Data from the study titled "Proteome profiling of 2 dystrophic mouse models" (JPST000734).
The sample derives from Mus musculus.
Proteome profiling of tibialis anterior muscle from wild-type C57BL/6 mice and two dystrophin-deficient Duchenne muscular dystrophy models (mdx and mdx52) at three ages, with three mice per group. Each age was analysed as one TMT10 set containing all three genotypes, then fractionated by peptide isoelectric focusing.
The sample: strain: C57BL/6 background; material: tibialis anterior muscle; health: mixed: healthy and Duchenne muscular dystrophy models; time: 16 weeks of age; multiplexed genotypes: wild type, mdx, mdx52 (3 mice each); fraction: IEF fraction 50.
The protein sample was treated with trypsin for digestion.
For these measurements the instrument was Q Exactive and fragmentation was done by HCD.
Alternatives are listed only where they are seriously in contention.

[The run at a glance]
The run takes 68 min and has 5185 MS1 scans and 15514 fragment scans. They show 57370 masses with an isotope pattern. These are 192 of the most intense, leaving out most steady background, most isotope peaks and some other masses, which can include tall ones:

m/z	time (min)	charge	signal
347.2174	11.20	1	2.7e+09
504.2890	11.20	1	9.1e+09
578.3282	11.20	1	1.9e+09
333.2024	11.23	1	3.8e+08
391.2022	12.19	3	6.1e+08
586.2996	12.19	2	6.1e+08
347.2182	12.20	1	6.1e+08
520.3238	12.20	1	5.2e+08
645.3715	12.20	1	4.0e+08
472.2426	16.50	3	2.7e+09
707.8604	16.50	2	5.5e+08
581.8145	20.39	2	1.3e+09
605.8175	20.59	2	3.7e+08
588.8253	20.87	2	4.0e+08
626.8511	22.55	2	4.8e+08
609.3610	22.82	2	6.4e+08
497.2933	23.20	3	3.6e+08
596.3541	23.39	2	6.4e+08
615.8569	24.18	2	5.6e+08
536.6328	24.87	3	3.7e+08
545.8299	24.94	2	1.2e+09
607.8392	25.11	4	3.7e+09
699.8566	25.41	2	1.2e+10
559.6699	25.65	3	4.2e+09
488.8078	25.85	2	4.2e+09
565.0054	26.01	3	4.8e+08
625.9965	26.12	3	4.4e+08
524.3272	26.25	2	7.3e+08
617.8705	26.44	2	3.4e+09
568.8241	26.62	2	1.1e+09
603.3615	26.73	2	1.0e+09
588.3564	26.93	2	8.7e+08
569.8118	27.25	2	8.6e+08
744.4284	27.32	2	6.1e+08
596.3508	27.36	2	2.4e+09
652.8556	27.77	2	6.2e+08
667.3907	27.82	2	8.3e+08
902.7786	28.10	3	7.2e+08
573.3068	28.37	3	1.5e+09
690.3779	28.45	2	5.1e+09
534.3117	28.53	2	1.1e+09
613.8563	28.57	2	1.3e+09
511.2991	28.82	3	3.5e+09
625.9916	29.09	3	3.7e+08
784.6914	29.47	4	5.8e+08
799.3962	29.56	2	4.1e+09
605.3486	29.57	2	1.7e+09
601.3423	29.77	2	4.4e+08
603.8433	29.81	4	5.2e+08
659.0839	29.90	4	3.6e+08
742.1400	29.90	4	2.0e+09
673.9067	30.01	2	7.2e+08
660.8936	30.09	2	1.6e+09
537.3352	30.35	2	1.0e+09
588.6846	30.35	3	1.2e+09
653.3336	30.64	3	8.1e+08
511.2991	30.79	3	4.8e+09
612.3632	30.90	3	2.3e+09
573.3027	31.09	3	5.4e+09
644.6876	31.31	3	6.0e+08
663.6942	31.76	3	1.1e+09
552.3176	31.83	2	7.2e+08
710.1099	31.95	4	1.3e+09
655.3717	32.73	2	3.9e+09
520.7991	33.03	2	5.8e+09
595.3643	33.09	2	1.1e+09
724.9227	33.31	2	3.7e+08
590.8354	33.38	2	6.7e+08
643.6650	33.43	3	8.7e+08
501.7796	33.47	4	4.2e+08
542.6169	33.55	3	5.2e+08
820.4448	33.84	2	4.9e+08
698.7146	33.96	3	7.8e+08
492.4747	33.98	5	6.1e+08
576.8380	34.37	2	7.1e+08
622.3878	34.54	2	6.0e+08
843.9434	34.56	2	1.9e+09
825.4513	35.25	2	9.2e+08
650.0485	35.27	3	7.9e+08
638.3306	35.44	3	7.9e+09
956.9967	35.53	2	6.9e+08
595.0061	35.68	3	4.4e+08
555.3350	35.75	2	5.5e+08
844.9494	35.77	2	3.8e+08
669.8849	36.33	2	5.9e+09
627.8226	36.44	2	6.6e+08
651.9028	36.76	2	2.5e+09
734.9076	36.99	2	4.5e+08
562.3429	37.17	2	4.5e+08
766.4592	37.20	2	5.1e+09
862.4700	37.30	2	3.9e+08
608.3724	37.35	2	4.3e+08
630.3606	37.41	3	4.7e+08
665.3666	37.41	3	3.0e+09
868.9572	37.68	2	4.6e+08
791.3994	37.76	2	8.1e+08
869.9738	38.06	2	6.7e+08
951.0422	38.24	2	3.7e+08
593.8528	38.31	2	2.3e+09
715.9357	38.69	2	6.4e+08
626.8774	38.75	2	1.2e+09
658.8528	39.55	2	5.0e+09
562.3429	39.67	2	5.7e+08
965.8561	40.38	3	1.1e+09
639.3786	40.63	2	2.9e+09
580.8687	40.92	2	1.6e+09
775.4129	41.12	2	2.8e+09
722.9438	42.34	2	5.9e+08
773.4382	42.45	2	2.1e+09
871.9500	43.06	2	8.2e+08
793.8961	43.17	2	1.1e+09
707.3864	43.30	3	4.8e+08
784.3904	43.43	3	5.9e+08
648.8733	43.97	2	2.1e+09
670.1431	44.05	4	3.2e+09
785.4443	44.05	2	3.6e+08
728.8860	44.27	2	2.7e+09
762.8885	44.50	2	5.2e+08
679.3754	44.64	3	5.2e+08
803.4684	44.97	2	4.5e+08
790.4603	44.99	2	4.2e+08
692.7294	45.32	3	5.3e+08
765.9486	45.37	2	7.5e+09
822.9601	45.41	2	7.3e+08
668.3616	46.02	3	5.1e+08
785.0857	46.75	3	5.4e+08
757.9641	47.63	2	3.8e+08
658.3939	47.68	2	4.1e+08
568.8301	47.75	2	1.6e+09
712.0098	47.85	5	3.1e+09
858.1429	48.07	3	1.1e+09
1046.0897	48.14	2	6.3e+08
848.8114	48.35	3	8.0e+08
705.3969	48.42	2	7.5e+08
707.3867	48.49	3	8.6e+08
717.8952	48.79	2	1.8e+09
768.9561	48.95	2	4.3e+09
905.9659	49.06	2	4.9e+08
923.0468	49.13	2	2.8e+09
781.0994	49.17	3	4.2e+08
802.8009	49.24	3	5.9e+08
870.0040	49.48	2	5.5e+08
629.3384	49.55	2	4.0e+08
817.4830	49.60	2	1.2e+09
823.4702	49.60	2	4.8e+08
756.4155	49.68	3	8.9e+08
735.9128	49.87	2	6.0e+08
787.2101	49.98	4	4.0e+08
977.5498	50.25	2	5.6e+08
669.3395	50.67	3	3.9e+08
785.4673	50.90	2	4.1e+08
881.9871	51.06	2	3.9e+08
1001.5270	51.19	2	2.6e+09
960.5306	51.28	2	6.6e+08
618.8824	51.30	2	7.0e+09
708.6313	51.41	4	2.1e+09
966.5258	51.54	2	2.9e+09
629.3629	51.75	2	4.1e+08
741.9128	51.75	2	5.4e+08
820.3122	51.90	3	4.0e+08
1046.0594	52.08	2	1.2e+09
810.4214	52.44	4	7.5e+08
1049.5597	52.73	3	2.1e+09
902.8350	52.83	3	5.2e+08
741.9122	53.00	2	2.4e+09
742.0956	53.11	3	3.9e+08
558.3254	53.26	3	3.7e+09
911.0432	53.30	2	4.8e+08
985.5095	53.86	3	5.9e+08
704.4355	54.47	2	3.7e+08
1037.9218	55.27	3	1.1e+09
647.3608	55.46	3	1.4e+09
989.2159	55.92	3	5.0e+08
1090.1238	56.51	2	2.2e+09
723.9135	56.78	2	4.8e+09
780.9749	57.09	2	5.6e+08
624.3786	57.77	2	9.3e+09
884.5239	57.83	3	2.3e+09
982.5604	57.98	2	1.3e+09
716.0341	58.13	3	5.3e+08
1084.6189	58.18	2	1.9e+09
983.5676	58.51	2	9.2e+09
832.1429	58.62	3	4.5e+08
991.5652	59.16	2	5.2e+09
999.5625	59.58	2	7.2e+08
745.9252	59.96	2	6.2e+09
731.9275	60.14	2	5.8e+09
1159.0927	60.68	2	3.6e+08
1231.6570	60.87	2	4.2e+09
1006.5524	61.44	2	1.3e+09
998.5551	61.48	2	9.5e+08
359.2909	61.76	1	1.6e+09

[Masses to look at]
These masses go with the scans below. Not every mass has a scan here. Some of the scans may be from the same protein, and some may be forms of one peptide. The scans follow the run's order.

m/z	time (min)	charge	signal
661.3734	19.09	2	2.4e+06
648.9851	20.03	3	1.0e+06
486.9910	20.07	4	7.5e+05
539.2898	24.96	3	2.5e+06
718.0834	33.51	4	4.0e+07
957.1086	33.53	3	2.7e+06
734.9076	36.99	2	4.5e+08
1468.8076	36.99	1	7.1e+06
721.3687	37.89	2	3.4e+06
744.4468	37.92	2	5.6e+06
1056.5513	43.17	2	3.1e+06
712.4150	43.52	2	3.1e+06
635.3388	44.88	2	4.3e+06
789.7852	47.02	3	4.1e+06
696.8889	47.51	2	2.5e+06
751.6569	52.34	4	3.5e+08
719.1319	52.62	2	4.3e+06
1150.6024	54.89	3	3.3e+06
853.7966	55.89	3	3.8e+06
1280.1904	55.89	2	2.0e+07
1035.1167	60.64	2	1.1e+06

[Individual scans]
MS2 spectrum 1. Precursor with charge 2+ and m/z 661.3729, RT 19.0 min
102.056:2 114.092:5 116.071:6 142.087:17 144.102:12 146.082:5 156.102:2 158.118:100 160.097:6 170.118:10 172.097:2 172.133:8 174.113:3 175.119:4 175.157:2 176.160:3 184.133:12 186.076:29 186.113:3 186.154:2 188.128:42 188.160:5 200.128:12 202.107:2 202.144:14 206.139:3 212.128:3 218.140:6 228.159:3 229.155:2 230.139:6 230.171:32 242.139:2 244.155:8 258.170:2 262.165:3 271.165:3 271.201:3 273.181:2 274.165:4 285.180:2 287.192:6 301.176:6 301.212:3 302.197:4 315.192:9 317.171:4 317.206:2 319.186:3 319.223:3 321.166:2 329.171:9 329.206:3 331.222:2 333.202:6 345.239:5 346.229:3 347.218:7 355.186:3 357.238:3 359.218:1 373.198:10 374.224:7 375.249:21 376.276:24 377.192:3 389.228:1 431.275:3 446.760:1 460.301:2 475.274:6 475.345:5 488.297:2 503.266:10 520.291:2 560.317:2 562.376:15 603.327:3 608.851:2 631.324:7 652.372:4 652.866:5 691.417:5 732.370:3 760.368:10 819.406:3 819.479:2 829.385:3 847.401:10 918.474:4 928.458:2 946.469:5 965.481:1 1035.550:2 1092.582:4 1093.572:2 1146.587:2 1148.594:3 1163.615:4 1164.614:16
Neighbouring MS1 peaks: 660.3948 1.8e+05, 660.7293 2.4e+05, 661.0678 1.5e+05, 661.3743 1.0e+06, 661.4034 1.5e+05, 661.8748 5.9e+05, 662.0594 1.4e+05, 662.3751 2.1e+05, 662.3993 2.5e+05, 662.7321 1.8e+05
Top candidate: [TMT6plex]-GSEQESVK[TMT6plex], probability 99%
From: cAMP-dependent protein kinase catalytic subunit alpha (Prkaca, P05132)
Assignments: 376.276 -> y1; 475.345 -> y2; 562.376 -> y3; 691.417 -> y4; 819.479 -> y5; 1035.550 -> y7; 287.192 -> b1; 374.224 -> b2; 503.266 -> b3; 631.324 -> b4; 760.368 -> b5; 847.401 -> b6; 946.469 -> b7; 829.385 -> b6-H2O; 928.458 -> b7-H2O; 346.229 -> a2; 475.274 -> a3; 603.327 -> a4; 732.370 -> a5; 819.406 -> a6; 918.474 -> a7; 652.372 -> precursor-H2O²⁺; 102.056 -> imm(E); 230.171 -> whole tag

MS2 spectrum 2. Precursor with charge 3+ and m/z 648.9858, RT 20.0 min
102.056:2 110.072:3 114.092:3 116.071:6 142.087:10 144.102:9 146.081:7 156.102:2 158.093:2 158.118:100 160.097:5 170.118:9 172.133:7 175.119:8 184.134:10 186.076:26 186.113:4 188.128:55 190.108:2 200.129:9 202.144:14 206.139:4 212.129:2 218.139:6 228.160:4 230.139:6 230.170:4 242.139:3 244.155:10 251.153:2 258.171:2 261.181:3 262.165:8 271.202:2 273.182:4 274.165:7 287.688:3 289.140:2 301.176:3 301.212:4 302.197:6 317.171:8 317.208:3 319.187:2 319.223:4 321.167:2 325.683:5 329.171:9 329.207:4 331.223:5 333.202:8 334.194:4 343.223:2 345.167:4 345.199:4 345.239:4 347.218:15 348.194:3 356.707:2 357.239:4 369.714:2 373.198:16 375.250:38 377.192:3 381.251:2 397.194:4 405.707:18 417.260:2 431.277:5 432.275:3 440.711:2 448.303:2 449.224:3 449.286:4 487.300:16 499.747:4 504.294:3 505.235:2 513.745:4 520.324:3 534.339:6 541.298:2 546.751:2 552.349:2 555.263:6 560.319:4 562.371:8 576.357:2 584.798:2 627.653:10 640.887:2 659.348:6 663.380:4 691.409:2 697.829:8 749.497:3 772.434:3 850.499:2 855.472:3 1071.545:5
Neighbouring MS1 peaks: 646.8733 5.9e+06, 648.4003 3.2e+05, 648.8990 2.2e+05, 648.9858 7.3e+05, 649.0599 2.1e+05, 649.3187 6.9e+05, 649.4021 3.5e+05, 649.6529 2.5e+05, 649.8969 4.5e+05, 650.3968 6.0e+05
Top candidate: [TMT6plex]-DRGHDSEM[Oxidation]IGDLQAR, probability 90%
From: Rho-associated protein kinase 1 (Rock1, P70335)
Assignments: 175.119 -> y1; 487.300 -> y4; 244.155 -> y4²⁺; 659.348 -> y6; 772.434 -> y7; 345.199 -> b1; 251.153 -> b2²⁺; 348.194 -> b4²⁺; 405.707 -> b5²⁺; 449.224 -> b6²⁺; 513.745 -> b7²⁺; 158.093 -> y1-NH3; 855.472 -> y8-CH4SO; 1071.545 -> y10-CH4SO; 541.298 -> b3-NH3; 397.194 -> b5-NH3²⁺; 440.711 -> b6-NH3²⁺; 505.235 -> b7-NH3²⁺; 627.653 -> precursor-CH4SO³⁺; 102.056 -> imm(E); 110.072 -> imm(H); 230.170 -> whole tag

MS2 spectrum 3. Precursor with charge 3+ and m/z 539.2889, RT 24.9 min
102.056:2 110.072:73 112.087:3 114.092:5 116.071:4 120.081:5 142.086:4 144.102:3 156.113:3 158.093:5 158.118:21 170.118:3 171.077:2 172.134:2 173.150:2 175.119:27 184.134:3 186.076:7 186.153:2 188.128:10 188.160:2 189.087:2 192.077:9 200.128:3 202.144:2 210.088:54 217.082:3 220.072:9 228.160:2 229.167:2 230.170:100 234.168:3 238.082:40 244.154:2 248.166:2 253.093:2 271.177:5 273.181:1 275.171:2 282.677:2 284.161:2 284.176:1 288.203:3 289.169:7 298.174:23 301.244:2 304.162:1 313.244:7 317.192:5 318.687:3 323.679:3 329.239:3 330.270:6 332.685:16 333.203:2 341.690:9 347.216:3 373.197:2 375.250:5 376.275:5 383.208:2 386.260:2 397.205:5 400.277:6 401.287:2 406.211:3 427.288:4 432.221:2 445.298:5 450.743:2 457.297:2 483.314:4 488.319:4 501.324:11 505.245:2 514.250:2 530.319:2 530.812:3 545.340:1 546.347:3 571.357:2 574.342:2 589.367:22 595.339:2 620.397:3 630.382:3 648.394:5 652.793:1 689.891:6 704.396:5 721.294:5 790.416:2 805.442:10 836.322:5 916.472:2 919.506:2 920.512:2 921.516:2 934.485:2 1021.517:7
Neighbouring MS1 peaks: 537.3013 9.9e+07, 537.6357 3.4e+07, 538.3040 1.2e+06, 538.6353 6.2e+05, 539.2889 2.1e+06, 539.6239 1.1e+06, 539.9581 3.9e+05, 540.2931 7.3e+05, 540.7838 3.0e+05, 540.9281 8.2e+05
Top candidate: [TMT6plex]-HK[Succinyl]SETDTSLIR, probability 85%
From: T-complex protein 1 subunit zeta (Cct6a, P80317)
Assignments: 175.119 -> y1; 288.203 -> y2; 401.287 -> y3; 488.319 -> y4; 589.367 -> y5; 704.396 -> y6; 805.442 -> y7; 934.485 -> y8; 1021.517 -> y9; 595.339 -> b2; 298.174 -> b2²⁺; 341.690 -> b3²⁺; 406.211 -> b4²⁺; 514.250 -> b6²⁺; 158.093 -> y1-NH3; 271.177 -> y2-NH3; 571.357 -> y5-H2O; 916.472 -> y8-H2O; 289.169 -> b2-H2O²⁺; 332.685 -> b3-H2O²⁺; 397.205 -> b4-H2O²⁺; 505.245 -> b6-H2O²⁺; 102.056 -> imm(E); 110.072 -> imm(H); 112.087 -> imm(R-NH3); 230.170 -> whole tag

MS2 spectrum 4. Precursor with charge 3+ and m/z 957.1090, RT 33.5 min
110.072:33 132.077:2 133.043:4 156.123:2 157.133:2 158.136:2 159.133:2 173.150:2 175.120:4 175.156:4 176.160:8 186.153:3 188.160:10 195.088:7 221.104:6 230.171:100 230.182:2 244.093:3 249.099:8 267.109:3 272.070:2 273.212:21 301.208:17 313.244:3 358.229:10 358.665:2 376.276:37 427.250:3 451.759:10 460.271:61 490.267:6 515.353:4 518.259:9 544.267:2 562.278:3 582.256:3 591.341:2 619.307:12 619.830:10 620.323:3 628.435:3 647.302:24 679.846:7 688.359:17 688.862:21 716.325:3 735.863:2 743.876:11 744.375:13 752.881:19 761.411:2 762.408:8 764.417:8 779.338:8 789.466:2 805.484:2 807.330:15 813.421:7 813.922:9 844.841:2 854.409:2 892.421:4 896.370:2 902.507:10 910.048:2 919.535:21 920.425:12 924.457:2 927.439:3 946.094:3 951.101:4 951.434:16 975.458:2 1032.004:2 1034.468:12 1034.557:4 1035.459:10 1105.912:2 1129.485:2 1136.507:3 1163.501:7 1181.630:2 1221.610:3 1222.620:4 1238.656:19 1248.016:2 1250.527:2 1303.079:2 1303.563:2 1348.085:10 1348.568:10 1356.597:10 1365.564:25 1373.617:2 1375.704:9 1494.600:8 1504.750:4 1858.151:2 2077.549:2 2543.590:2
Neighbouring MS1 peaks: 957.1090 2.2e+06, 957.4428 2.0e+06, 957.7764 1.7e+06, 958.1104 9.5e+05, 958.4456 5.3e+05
Top candidate: [TMT6plex]-AGC[Carbamidomethyl]EC[Carbamidomethyl]LNESDEHGFDNC[Carbamidomethyl]LRK[TMT6plex], probability 99%
From: Thioredoxin-like protein 1 (Txnl1, Q8CDN6)
Assignments: 376.276 -> y1; 805.484 -> y4; 919.535 -> y5; 460.271 -> y5²⁺; 1034.557 -> y6; 1181.630 -> y7; 1238.656 -> y8; 619.830 -> y8²⁺; 1375.704 -> y9; 688.359 -> y9²⁺; 1504.750 -> y10; 752.881 -> y10²⁺; 975.458 -> y14²⁺; 1032.004 -> y15²⁺; 301.208 -> b1; 358.229 -> b2; 518.259 -> b3; 647.302 -> b4; 807.330 -> b5; 920.425 -> b6; 1034.468 -> b7; 1163.501 -> b8; 1250.527 -> b9; 1365.564 -> b10; 1494.600 -> b11; 844.841 -> b13²⁺; 515.353 -> y2-NH3; 628.435 -> y3-NH3; 902.507 -> y5-NH3; 451.759 -> y5-NH3²⁺; 1221.610 -> y8-NH3; 679.846 -> y9-NH3²⁺; 743.876 -> y10-H2O²⁺; 744.375 -> y10-NH3²⁺; 273.212 -> a1; 490.267 -> a3; 619.307 -> a4; 779.338 -> a5; 892.421 -> a6; 951.101 -> precursor-H2O³⁺; 951.434 -> precursor-NH3³⁺; 195.088 -> int(HG); 244.093 -> int(NE); 249.099 -> int(EH-H2O); 267.109 -> int(EH); 544.267 -> int(NC[Carbamidomethyl]LR); 110.072 -> imm(H); 133.043 -> imm(C(cam)); 230.171 -> whole tag; 688.862 -> y9²⁺ isotope; 1222.620 -> y8-NH3 isotope

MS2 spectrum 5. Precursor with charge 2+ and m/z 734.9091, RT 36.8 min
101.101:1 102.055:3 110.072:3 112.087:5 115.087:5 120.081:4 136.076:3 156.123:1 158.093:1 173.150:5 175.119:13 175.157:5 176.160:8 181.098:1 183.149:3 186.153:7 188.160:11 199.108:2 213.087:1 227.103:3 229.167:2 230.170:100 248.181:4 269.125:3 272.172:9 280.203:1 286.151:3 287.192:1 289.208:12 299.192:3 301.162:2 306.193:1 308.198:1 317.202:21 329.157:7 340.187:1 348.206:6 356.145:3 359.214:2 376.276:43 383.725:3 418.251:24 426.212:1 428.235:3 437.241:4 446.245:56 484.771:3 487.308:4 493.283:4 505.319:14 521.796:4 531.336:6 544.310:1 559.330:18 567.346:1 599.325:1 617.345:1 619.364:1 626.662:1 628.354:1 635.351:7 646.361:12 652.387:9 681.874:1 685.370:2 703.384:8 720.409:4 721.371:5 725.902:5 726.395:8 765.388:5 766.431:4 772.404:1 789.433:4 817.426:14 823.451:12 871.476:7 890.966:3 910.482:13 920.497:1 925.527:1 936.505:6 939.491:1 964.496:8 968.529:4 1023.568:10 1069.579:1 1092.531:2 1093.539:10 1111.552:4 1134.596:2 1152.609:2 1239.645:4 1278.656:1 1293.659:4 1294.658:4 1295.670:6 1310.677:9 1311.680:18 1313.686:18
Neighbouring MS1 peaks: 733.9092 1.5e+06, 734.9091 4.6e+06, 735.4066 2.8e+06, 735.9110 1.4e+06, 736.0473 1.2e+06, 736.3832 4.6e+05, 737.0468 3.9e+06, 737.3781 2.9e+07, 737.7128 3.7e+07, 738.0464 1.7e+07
Top candidate: [TMT6plex]-SELSGNFEK[TMT6plex], probability 99%
From: Annexin A11 (Anxa11, P97384)
Assignments: 376.276 -> y1; 505.319 -> y2; 652.387 -> y3; 766.431 -> y4; 823.451 -> y5; 910.482 -> y6; 1023.568 -> y7; 1152.609 -> y8; 317.202 -> b1; 446.245 -> b2; 559.330 -> b3; 646.361 -> b4; 703.384 -> b5; 817.426 -> b6; 964.496 -> b7; 1093.539 -> b8; 487.308 -> y2-H2O; 1134.596 -> y8-H2O; 428.235 -> b2-H2O; 628.354 -> b4-H2O; 685.370 -> b5-H2O; 289.208 -> a1; 418.251 -> a2; 531.336 -> a3; 789.433 -> a6; 936.505 -> a7; 725.902 -> precursor-H2O²⁺; 726.395 -> precursor-NH3²⁺; 102.055 -> imm(E); 120.081 -> imm(F); 230.170 -> whole tag

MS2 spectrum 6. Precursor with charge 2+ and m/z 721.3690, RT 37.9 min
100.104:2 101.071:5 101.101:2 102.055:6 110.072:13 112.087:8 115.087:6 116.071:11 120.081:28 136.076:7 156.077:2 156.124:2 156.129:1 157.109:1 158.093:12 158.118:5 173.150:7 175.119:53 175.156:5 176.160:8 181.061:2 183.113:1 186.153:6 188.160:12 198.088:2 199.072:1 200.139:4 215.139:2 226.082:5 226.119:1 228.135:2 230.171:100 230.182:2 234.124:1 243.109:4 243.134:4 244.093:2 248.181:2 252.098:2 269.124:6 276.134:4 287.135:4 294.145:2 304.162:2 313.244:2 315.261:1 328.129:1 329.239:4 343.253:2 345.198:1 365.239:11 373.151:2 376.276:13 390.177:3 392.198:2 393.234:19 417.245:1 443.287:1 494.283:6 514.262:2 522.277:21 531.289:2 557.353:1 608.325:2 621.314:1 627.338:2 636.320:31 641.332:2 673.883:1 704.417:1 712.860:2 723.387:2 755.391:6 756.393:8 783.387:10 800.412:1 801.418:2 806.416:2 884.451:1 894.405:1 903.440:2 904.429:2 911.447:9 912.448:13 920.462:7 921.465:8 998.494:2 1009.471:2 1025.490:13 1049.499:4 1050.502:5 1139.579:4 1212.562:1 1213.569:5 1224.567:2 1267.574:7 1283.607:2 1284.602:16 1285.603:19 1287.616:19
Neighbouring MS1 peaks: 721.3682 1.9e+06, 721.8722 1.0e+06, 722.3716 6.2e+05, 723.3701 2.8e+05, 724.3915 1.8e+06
Top candidate: [TMT6plex]-YENFQNLER, probability 99%
From: Macrophage galactose N-acetyl-galactosamine specific lectin 2 (Mgl2, A9XX86)
Assignments: 175.119 -> y1; 304.162 -> y2; 417.245 -> y3; 531.289 -> y4; 806.416 -> y6; 920.462 -> y7; 1049.499 -> y8; 393.234 -> b1; 522.277 -> b2; 636.320 -> b3; 783.387 -> b4; 911.447 -> b5; 1025.490 -> b6; 157.109 -> y1-H2O; 158.093 -> y1-NH3; 287.135 -> y2-NH3; 514.262 -> y4-NH3; 641.332 -> y5-H2O; 903.440 -> y7-NH3; 365.239 -> a1; 494.283 -> a2; 608.325 -> a3; 755.391 -> a4; 712.860 -> precursor-NH3²⁺; 390.177 -> int(NFQ); 101.071 -> imm(Q); 102.055 -> imm(E); 112.087 -> imm(R-NH3); 120.081 -> imm(F); 136.076 -> imm(Y); 230.171 -> whole tag; 1050.502 -> y8 isotope

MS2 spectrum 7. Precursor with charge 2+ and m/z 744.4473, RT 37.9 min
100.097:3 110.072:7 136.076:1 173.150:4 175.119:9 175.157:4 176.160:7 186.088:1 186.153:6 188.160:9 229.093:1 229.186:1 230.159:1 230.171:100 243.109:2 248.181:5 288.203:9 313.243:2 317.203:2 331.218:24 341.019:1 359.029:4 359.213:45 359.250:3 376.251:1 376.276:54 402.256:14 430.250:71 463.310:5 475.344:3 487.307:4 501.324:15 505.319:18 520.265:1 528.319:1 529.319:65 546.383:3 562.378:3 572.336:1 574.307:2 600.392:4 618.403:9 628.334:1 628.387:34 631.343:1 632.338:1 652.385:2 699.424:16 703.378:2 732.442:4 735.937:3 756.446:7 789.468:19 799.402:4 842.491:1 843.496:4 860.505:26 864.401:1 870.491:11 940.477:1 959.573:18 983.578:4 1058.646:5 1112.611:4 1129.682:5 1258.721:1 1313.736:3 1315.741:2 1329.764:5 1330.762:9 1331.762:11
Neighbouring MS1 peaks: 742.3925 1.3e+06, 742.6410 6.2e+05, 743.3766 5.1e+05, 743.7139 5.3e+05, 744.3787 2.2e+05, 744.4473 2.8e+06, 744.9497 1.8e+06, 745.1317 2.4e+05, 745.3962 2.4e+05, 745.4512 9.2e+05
Top candidate: [TMT6plex]-EAVVAGNLEK[TMT6plex], probability 99%
From: Regulatory solute carrier protein family 1 member 1 (Rsc1a1, Q9ER99)
Assignments: 376.276 -> y1; 505.319 -> y2; 618.403 -> y3; 732.442 -> y4; 789.468 -> y5; 860.505 -> y6; 959.573 -> y7; 1058.646 -> y8; 1129.682 -> y9; 359.213 -> b1; 430.250 -> b2; 529.319 -> b3; 628.387 -> b4; 699.424 -> b5; 756.446 -> b6; 870.491 -> b7; 983.578 -> b8; 1112.611 -> b9; 359.250 -> y1-NH3; 487.307 -> y2-H2O; 600.392 -> y3-H2O; 842.491 -> y6-H2O; 331.218 -> a1; 402.256 -> a2; 501.324 -> a3; 735.937 -> precursor-NH3²⁺; 243.109 -> int(AGN); 230.171 -> whole tag

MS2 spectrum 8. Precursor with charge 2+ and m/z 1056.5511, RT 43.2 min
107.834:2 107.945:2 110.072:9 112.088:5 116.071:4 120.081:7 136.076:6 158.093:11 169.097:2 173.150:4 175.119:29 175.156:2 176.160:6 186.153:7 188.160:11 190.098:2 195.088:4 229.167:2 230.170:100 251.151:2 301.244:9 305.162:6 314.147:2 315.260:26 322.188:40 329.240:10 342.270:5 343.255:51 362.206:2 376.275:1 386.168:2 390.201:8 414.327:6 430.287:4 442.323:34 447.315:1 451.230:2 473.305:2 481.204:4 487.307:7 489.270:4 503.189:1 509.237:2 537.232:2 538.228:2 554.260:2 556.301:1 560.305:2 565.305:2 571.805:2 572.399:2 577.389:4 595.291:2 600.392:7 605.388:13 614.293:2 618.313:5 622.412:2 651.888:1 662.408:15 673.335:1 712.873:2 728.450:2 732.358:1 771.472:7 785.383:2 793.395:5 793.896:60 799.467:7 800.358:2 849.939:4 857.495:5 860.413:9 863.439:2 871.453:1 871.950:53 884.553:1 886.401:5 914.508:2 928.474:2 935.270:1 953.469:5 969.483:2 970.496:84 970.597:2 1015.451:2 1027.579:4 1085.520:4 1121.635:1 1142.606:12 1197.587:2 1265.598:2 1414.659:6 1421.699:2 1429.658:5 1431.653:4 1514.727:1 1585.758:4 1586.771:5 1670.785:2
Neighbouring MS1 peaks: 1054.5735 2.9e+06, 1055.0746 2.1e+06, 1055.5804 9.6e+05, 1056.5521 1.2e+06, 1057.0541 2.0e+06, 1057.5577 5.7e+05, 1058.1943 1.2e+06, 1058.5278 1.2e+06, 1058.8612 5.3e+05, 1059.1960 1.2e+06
Top candidate: [TMT6plex]-IVYGHLDDPANQE[Methyl]IER, probability 45%; else [TMT6plex]-IVYGHLDDPANQEIE[Methyl]R, probability 45%
From: Aconitate hydratase, mitochondrial (Aco2, Q99KI0)
Assignments for the first candidate: 175.119 -> y1; 560.305 -> y4; 970.496 -> y8; 1085.520 -> y9; 1670.785 -> y14; 343.255 -> b1; 442.323 -> b2; 605.388 -> b3; 662.408 -> b4; 799.467 -> b5; 1027.579 -> b7; 1142.606 -> b8; 571.805 -> b8²⁺; 712.873 -> b11²⁺; 158.093 -> y1-NH3; 785.383 -> y6-NH3; 953.469 -> y8-NH3; 315.260 -> a1; 414.327 -> a2; 577.389 -> a3; 771.472 -> a5; 314.147 -> int(ANQ); 386.168 -> int(NQE[Methyl]); 481.204 -> int(HLDD); 554.260 -> int(PANQE[Methyl]); 110.072 -> imm(H); 112.088 -> imm(R-NH3); 136.076 -> imm(Y); 230.170 -> whole tag

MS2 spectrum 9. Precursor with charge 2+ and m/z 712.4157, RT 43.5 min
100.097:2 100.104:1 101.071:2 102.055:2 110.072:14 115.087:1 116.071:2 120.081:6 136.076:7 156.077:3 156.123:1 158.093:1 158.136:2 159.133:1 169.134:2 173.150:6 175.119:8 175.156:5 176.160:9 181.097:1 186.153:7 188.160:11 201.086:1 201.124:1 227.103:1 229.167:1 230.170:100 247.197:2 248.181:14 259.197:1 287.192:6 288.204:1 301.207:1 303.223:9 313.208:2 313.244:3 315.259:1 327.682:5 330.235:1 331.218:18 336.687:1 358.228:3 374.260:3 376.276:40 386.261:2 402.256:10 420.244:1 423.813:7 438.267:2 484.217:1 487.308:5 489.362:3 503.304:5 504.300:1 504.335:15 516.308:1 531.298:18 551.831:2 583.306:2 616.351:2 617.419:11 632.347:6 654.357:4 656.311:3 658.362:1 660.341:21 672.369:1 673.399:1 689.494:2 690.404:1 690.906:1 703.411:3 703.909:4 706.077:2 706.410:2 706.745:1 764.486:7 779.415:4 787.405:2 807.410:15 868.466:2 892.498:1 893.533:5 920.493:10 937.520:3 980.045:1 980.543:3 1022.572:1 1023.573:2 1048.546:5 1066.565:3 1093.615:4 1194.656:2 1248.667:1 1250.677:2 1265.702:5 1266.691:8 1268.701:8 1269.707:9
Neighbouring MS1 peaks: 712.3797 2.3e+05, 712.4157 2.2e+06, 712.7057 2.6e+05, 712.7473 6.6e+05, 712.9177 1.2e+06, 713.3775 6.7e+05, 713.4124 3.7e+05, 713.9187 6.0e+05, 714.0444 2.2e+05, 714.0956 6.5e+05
Top candidate: [TMT6plex]-TAEEFLQK[TMT6plex], probability 99%
From: Scinderin (Scin, Q60604)
Assignments: 376.276 -> y1; 504.335 -> y2; 617.419 -> y3; 764.486 -> y4; 893.533 -> y5; 1022.572 -> y6; 1093.615 -> y7; 331.218 -> b1; 402.256 -> b2; 531.298 -> b3; 660.341 -> b4; 807.410 -> b5; 920.493 -> b6; 1048.546 -> b7; 487.308 -> y2-NH3; 438.267 -> y5-H2O²⁺; 303.223 -> a1; 374.260 -> a2; 503.304 -> a3; 632.347 -> a4; 779.415 -> a5; 892.498 -> a6; 703.411 -> precursor-H2O²⁺; 101.071 -> imm(Q); 102.055 -> imm(E); 120.081 -> imm(F); 230.170 -> whole tag; 703.909 -> precursor-H2O²⁺ isotope

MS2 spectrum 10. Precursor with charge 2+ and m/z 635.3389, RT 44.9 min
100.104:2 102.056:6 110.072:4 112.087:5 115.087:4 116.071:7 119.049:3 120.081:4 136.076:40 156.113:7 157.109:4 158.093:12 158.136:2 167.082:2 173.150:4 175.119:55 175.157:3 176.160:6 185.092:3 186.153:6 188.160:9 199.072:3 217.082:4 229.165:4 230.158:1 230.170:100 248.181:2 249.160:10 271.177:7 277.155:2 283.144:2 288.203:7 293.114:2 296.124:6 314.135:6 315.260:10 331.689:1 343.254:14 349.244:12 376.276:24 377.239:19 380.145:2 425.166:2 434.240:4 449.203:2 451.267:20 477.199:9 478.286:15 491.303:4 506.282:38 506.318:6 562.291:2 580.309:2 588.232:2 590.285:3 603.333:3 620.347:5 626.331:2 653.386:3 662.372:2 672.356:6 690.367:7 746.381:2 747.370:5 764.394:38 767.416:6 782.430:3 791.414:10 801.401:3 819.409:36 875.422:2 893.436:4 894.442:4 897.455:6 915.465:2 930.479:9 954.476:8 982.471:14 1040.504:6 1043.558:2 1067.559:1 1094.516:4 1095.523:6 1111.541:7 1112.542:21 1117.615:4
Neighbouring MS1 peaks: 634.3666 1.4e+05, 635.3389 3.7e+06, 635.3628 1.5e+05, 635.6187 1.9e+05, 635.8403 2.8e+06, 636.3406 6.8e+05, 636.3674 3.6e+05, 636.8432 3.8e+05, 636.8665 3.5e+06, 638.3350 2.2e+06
Top candidate: [TMT6plex]-FEPSEYIR, probability 99%
From: Aconitate hydratase, mitochondrial (Aco2, Q99KI0)
Assignments: 175.119 -> y1; 288.203 -> y2; 451.267 -> y3; 580.309 -> y4; 764.394 -> y6; 893.436 -> y7; 377.239 -> b1; 506.282 -> b2; 603.333 -> b3; 690.367 -> b4; 819.409 -> b5; 982.471 -> b6; 157.109 -> y1-H2O; 158.093 -> y1-NH3; 271.177 -> y2-NH3; 434.240 -> y3-NH3; 746.381 -> y6-H2O; 747.370 -> y6-NH3; 875.422 -> y7-H2O; 672.356 -> b4-H2O; 801.401 -> b5-H2O; 349.244 -> a1; 478.286 -> a2; 662.372 -> a4; 791.414 -> a5; 954.476 -> a6; 626.331 -> precursor-H2O²⁺; 167.082 -> int(PS-H2O); 185.092 -> int(PS); 199.072 -> int(SE-H2O); 217.082 -> int(SE); 249.160 -> int(YI-CO); 277.155 -> int(YI); 293.114 -> int(EY); 296.124 -> int(EPS-H2O); 314.135 -> int(EPS); 380.145 -> int(SEY); 477.199 -> int(PSEY); 590.285 -> int(PSEYI); 102.056 -> imm(E); 112.087 -> imm(R-NH3); 120.081 -> imm(F); 136.076 -> imm(Y); 230.170 -> whole tag; 894.442 -> y7 isotope

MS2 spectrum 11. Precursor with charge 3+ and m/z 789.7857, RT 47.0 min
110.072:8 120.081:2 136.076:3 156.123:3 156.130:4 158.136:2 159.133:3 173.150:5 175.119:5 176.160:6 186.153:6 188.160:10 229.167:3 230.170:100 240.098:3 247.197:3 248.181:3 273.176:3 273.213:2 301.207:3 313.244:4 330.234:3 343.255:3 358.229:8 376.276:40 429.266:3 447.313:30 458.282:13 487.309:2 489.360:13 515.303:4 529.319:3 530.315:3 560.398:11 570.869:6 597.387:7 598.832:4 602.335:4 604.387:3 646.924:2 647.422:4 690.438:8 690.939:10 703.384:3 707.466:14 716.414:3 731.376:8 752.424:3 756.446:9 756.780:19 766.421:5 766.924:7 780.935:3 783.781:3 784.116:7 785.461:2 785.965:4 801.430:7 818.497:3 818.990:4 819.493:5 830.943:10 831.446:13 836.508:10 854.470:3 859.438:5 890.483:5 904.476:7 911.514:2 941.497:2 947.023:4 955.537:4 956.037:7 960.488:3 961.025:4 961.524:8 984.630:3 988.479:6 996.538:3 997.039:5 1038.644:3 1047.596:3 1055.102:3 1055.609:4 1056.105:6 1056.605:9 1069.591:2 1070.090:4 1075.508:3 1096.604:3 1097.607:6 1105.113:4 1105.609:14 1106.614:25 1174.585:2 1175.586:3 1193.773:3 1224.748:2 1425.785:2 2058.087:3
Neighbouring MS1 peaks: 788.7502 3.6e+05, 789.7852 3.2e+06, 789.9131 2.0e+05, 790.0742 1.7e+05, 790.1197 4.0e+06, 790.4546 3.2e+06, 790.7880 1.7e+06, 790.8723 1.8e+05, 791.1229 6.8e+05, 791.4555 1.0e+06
Top candidate: [TMT6plex]-K[Succinyl]GSEQESVK[TMT6plex]EFLAK[TMT6plex], probability 90%
From: cAMP-dependent protein kinase catalytic subunit alpha (Prkaca, P05132)
Assignments: 376.276 -> y1; 447.313 -> y2; 560.398 -> y3; 707.466 -> y4; 836.508 -> y5; 1193.773 -> y6; 597.387 -> y6²⁺; 646.924 -> y7²⁺; 690.438 -> y8²⁺; 818.990 -> y10²⁺; 955.537 -> y13²⁺; 458.282 -> b1; 515.303 -> b2; 602.335 -> b3; 731.376 -> b4; 859.438 -> b5; 988.479 -> b6; 1075.508 -> b7; 1174.585 -> b8; 766.421 -> b9²⁺; 830.943 -> b10²⁺; 904.476 -> b11²⁺; 961.025 -> b12²⁺; 996.538 -> b13²⁺; 818.497 -> y5-H2O; 947.023 -> y13-NH3²⁺; 487.309 -> a2; 703.384 -> a4; 831.446 -> a5; 960.488 -> a6; 783.781 -> precursor-H2O³⁺; 784.116 -> precursor-NH3³⁺; 120.081 -> imm(F); 230.170 -> whole tag; 647.422 -> y7²⁺ isotope; 690.939 -> y8²⁺ isotope; 766.924 -> b9²⁺ isotope; 819.493 -> y10²⁺ isotope; 956.037 -> y13²⁺ isotope; 961.524 -> b12²⁺ isotope; 997.039 -> b13²⁺ isotope; 1175.586 -> b8 isotope

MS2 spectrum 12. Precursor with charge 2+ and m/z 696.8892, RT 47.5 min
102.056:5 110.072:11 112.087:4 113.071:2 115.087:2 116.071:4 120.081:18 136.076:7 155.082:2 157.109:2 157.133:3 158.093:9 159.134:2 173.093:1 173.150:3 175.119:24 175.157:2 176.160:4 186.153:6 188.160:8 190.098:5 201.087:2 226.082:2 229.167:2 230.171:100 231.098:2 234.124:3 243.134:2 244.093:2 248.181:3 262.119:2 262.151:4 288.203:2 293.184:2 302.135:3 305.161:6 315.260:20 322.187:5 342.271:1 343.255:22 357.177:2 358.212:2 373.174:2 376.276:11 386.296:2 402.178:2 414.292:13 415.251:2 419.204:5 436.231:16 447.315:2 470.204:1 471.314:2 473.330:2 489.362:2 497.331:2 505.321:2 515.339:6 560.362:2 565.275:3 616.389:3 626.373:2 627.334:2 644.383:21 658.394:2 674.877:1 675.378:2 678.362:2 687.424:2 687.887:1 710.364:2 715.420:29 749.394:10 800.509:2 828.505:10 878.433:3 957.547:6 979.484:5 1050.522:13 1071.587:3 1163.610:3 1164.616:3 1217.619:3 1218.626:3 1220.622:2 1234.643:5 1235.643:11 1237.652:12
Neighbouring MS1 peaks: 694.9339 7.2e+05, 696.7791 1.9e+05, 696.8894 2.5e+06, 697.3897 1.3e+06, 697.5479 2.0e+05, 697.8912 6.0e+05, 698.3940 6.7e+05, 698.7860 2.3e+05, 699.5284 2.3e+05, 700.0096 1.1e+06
Top candidate: [TMT6plex]-IATEAIENFR, probability 99%
From: ATP-dependent translocase ABCB1 (Abcb1a, P21447) (or a close relative)
Assignments: 175.119 -> y1; 322.187 -> y2; 436.231 -> y3; 565.275 -> y4; 678.362 -> y5; 749.394 -> y6; 878.433 -> y7; 979.484 -> y8; 1050.522 -> y9; 343.255 -> b1; 414.292 -> b2; 515.339 -> b3; 644.383 -> b4; 715.420 -> b5; 828.505 -> b6; 957.547 -> b7; 1071.587 -> b8; 157.109 -> y1-H2O; 158.093 -> y1-NH3; 305.161 -> y2-NH3; 419.204 -> y3-NH3; 497.331 -> b3-H2O; 626.373 -> b4-H2O; 315.260 -> a1; 386.296 -> a2; 616.389 -> a4; 687.424 -> a5; 800.509 -> a6; 687.887 -> precursor-H2O²⁺; 155.082 -> int(AT-H2O); 173.093 -> int(AT); 201.087 -> int(EA); 226.082 -> int(EN-H2O); 231.098 -> int(TE); 234.124 -> int(NF-CO); 243.134 -> int(IE); 244.093 -> int(EN); 262.119 -> int(NF); 302.135 -> int(ATE); 357.177 -> int(IEN); 373.174 -> int(ATEA); 102.056 -> imm(E); 112.087 -> imm(R-NH3); 120.081 -> imm(F); 230.171 -> whole tag

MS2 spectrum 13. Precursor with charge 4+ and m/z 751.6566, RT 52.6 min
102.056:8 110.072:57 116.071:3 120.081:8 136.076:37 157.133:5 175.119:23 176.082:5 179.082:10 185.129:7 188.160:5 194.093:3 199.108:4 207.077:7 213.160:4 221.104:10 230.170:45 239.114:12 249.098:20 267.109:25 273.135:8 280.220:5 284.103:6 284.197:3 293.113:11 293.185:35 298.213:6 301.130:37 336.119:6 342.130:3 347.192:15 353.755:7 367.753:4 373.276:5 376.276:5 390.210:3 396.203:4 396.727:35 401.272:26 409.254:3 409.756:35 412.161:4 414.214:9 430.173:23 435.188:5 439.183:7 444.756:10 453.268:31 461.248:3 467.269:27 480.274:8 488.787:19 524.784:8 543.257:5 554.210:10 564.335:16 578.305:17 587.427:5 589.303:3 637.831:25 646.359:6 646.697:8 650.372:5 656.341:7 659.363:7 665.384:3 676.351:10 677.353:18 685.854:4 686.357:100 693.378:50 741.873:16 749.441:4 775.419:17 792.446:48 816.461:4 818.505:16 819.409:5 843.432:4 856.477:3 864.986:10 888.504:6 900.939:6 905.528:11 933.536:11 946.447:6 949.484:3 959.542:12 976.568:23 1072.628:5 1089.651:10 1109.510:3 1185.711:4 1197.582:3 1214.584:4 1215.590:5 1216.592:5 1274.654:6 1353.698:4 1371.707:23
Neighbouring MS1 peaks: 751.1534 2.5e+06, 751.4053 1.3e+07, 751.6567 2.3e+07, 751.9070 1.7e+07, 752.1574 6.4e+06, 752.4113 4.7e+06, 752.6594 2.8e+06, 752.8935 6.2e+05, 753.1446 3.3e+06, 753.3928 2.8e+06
Top candidate: not identified

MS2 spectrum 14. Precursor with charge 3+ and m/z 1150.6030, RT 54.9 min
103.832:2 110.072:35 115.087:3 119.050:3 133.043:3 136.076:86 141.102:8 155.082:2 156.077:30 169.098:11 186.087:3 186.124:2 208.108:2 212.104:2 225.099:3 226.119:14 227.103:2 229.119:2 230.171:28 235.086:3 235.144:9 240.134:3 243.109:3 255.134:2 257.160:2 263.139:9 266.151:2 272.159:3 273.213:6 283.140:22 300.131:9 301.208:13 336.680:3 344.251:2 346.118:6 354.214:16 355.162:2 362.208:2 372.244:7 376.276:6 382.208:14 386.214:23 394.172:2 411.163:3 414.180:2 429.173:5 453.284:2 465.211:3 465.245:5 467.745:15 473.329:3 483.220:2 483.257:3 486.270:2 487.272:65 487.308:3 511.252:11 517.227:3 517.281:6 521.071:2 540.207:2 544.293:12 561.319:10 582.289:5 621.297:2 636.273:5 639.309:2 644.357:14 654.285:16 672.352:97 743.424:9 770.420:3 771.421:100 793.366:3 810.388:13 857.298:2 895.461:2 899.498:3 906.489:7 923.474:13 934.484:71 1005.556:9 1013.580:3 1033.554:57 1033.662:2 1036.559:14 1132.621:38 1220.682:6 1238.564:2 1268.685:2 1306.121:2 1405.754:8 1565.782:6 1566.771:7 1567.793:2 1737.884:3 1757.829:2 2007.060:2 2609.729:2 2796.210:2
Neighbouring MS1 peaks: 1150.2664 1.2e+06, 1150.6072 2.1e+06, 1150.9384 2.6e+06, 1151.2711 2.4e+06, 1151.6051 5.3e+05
Top candidate: [TMT6plex]-AADGQVYVVPAGGVEAGLC[Carbamidomethyl]GQALLLRPQEGSH picked at isotope +1, probability 99%
From: Actin maturation protease (Actmap, J3QPC3)
Assignments: 156.077 -> y1; 243.109 -> y2; 300.131 -> y3; 429.173 -> y4; 654.285 -> y6; 810.388 -> y7; 923.474 -> y8; 1036.559 -> y9; 1220.682 -> y11; 1405.754 -> y13; 1565.782 -> y14; 301.208 -> b1; 372.244 -> b2; 487.272 -> b3; 544.293 -> b4; 672.352 -> b5; 771.421 -> b6; 934.484 -> b7; 1033.554 -> b8; 1132.621 -> b9; 225.099 -> y2-H2O; 411.163 -> y4-H2O; 540.207 -> y5-NH3; 636.273 -> y6-H2O; 793.366 -> y7-NH3; 895.461 -> y17-NH3²⁺; 273.213 -> a1; 344.251 -> a2; 644.357 -> a5; 743.424 -> a6; 906.489 -> a7; 1005.556 -> a8; 141.102 -> int(PA-CO); 169.098 -> int(PA); 186.087 -> int(GQ); 226.119 -> int(PQ); 229.119 -> int(VE); 235.144 -> int(VY-CO); 263.139 -> int(VY); 283.140 -> int(PAGG); 346.118 -> int(C[Carbamidomethyl]GQ); 355.162 -> int(PQE); 362.208 -> int(VYV); 382.208 -> int(PAGGV); 511.252 -> int(PAGGVE); 110.072 -> imm(H); 133.043 -> imm(C(cam)); 136.076 -> imm(Y); 230.171 -> whole tag

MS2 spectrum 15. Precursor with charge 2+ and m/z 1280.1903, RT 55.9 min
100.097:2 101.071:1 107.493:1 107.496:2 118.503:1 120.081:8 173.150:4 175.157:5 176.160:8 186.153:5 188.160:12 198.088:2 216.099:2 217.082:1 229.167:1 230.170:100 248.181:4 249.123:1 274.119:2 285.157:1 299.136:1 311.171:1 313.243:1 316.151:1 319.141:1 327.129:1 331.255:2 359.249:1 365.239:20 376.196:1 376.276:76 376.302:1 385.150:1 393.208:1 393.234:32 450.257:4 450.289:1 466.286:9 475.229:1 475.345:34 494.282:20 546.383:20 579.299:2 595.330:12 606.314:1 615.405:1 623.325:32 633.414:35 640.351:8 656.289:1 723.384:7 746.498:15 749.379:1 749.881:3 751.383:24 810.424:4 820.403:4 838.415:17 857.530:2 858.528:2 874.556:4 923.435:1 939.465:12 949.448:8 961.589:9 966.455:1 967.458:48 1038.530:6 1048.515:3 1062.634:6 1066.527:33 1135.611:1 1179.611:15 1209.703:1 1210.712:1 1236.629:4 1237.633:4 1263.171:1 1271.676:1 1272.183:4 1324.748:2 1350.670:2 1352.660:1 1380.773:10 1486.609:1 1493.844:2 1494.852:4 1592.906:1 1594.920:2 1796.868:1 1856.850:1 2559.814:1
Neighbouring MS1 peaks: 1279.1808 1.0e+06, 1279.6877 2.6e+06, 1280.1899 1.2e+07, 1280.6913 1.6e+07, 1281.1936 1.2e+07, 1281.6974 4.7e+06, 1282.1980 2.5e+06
Top candidate: [TMT6plex]-YTEQSEVIGNFTSQLSAVK[TMT6plex], probability 99%
From: CAP-Gly domain-containing linker protein 1 (Clip1, Q922J3)
Assignments: 376.276 -> y1; 475.345 -> y2; 546.383 -> y3; 633.414 -> y4; 746.498 -> y5; 874.556 -> y6; 961.589 -> y7; 1062.634 -> y8; 1209.703 -> y9; 1380.773 -> y11; 1493.844 -> y12; 393.234 -> b1; 494.282 -> b2; 623.325 -> b3; 751.383 -> b4; 838.415 -> b5; 967.458 -> b6; 1066.527 -> b7; 1179.611 -> b8; 1236.629 -> b9; 1350.670 -> b10; 359.249 -> y1-NH3; 615.405 -> y4-H2O; 857.530 -> y6-NH3; 820.403 -> b5-H2O; 949.448 -> b6-H2O; 1048.515 -> b7-H2O; 1796.868 -> b14-NH3; 365.239 -> a1; 466.286 -> a2; 595.330 -> a3; 723.384 -> a4; 810.424 -> a5; 939.465 -> a6; 1038.530 -> a7; 1271.676 -> precursor-NH3²⁺; 198.088 -> int(QS-H2O); 216.099 -> int(QS); 217.082 -> int(SE); 249.123 -> int(FT); 285.157 -> int(IGN); 316.151 -> int(SEV); 319.141 -> int(GNF); 101.071 -> imm(Q); 120.081 -> imm(F); 230.170 -> whole tag; 858.528 -> y6-NH3 isotope; 1210.712 -> y9 isotope; 1237.633 -> b9 isotope

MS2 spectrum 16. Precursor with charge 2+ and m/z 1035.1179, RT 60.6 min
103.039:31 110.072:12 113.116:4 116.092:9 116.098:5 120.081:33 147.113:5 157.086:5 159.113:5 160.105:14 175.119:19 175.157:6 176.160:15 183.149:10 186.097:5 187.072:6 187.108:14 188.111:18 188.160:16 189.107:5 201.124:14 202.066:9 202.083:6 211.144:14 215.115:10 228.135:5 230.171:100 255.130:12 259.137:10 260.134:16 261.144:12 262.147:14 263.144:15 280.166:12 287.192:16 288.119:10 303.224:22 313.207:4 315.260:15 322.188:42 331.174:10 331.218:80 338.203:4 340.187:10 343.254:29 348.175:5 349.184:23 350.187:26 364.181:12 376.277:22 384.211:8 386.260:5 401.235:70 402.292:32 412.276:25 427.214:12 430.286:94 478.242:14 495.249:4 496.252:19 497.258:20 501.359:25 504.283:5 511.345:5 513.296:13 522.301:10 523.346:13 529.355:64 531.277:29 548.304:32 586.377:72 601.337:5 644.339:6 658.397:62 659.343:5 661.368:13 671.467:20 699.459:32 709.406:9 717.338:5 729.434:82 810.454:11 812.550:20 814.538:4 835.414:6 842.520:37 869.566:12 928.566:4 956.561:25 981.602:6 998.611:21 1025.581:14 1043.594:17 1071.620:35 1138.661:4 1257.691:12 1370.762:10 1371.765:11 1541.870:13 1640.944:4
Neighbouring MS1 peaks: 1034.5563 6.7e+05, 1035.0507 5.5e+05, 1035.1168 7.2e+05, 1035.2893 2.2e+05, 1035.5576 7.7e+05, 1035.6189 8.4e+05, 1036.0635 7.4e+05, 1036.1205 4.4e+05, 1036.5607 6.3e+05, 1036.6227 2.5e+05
Top candidate: [TMT6plex]-TVVGILGEPVTLPLEFR, probability 99%
From: T-lymphocyte surface antigen Ly-9 (Ly9, Q01965)
Assignments: 175.119 -> y1; 322.188 -> y2; 661.368 -> y5; 1071.620 -> y9; 1257.691 -> y11; 1370.762 -> y12; 331.218 -> b1; 430.286 -> b2; 529.355 -> b3; 586.377 -> b4; 699.459 -> b5; 812.550 -> b6; 869.566 -> b7; 998.611 -> b8; 644.339 -> y5-NH3; 956.561 -> y8-H2O; 412.276 -> b2-H2O; 511.345 -> b3-H2O; 303.224 -> a1; 402.292 -> a2; 501.359 -> a3; 671.467 -> a5; 340.187 -> int(PLE); 120.081 -> imm(F); 230.171 -> whole tag; 1371.765 -> y12 isotope

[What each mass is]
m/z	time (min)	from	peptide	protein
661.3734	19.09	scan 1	[TMT6plex]-GSEQESVK[TMT6plex]	Prkaca
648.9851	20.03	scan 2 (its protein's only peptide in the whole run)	[TMT6plex]-DRGHDSEM[Oxidation]IGDLQAR	Rock1 (rests on one peptide)
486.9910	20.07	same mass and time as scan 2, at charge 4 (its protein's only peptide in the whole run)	[TMT6plex]-DRGHDSEM[Oxidation]IGDLQAR	Rock1 (rests on one peptide)
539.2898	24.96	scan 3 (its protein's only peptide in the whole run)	[TMT6plex]-HK[Succinyl]SETDTSLIR	Cct6a (rests on one peptide)
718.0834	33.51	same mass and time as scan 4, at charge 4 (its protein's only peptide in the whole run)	[TMT6plex]-AGC[Carbamidomethyl]EC[Carbamidomethyl]LNESDEHGFDNC[Carbamidomethyl]LRK[TMT6plex]	Txnl1 (rests on one peptide)
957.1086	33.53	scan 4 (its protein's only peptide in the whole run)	[TMT6plex]-AGC[Carbamidomethyl]EC[Carbamidomethyl]LNESDEHGFDNC[Carbamidomethyl]LRK[TMT6plex]	Txnl1 (rests on one peptide)
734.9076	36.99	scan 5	[TMT6plex]-SELSGNFEK[TMT6plex]	Anxa11
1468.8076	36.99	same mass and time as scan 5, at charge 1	[TMT6plex]-SELSGNFEK[TMT6plex]	Anxa11
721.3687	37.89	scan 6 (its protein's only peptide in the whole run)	[TMT6plex]-YENFQNLER	Mgl2 (rests on one peptide)
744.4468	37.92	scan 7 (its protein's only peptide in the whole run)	[TMT6plex]-EAVVAGNLEK[TMT6plex]	Rsc1a1 (rests on one peptide)
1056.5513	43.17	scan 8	[TMT6plex]-IVYGHLDDPANQE[Methyl]IER (site uncertain)	Aco2
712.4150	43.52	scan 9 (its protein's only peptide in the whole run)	[TMT6plex]-TAEEFLQK[TMT6plex]	Scin (rests on one peptide)
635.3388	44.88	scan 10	[TMT6plex]-FEPSEYIR	Aco2
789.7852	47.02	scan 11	[TMT6plex]-K[Succinyl]GSEQESVK[TMT6plex]EFLAK[TMT6plex]	Prkaca
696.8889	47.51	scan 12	[TMT6plex]-IATEAIENFR	Abcb1a (or a close relative)
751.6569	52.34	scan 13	unknown	-
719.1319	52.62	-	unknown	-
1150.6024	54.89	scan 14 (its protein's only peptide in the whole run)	[TMT6plex]-AADGQVYVVPAGGVEAGLC[Carbamidomethyl]GQALLLRPQEGSH picked at isotope +1	Actmap (rests on one peptide)
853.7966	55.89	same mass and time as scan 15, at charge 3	[TMT6plex]-YTEQSEVIGNFTSQLSAVK[TMT6plex]	Clip1
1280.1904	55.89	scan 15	[TMT6plex]-YTEQSEVIGNFTSQLSAVK[TMT6plex]	Clip1
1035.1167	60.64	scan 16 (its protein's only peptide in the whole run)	[TMT6plex]-TVVGILGEPVTLPLEFR	Ly9 (rests on one peptide)

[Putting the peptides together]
- Scans 1 and 11: 2 peptides of cAMP-dependent protein kinase catalytic subunit alpha (Prkaca, P05132). These scans cover residues 9-22 of its 351 residues.
- Scans 8 and 10: 2 peptides of Aconitate hydratase, mitochondrial (Aco2, Q99KI0). These scans cover residues 37-44 and 69-84 of its 780 residues.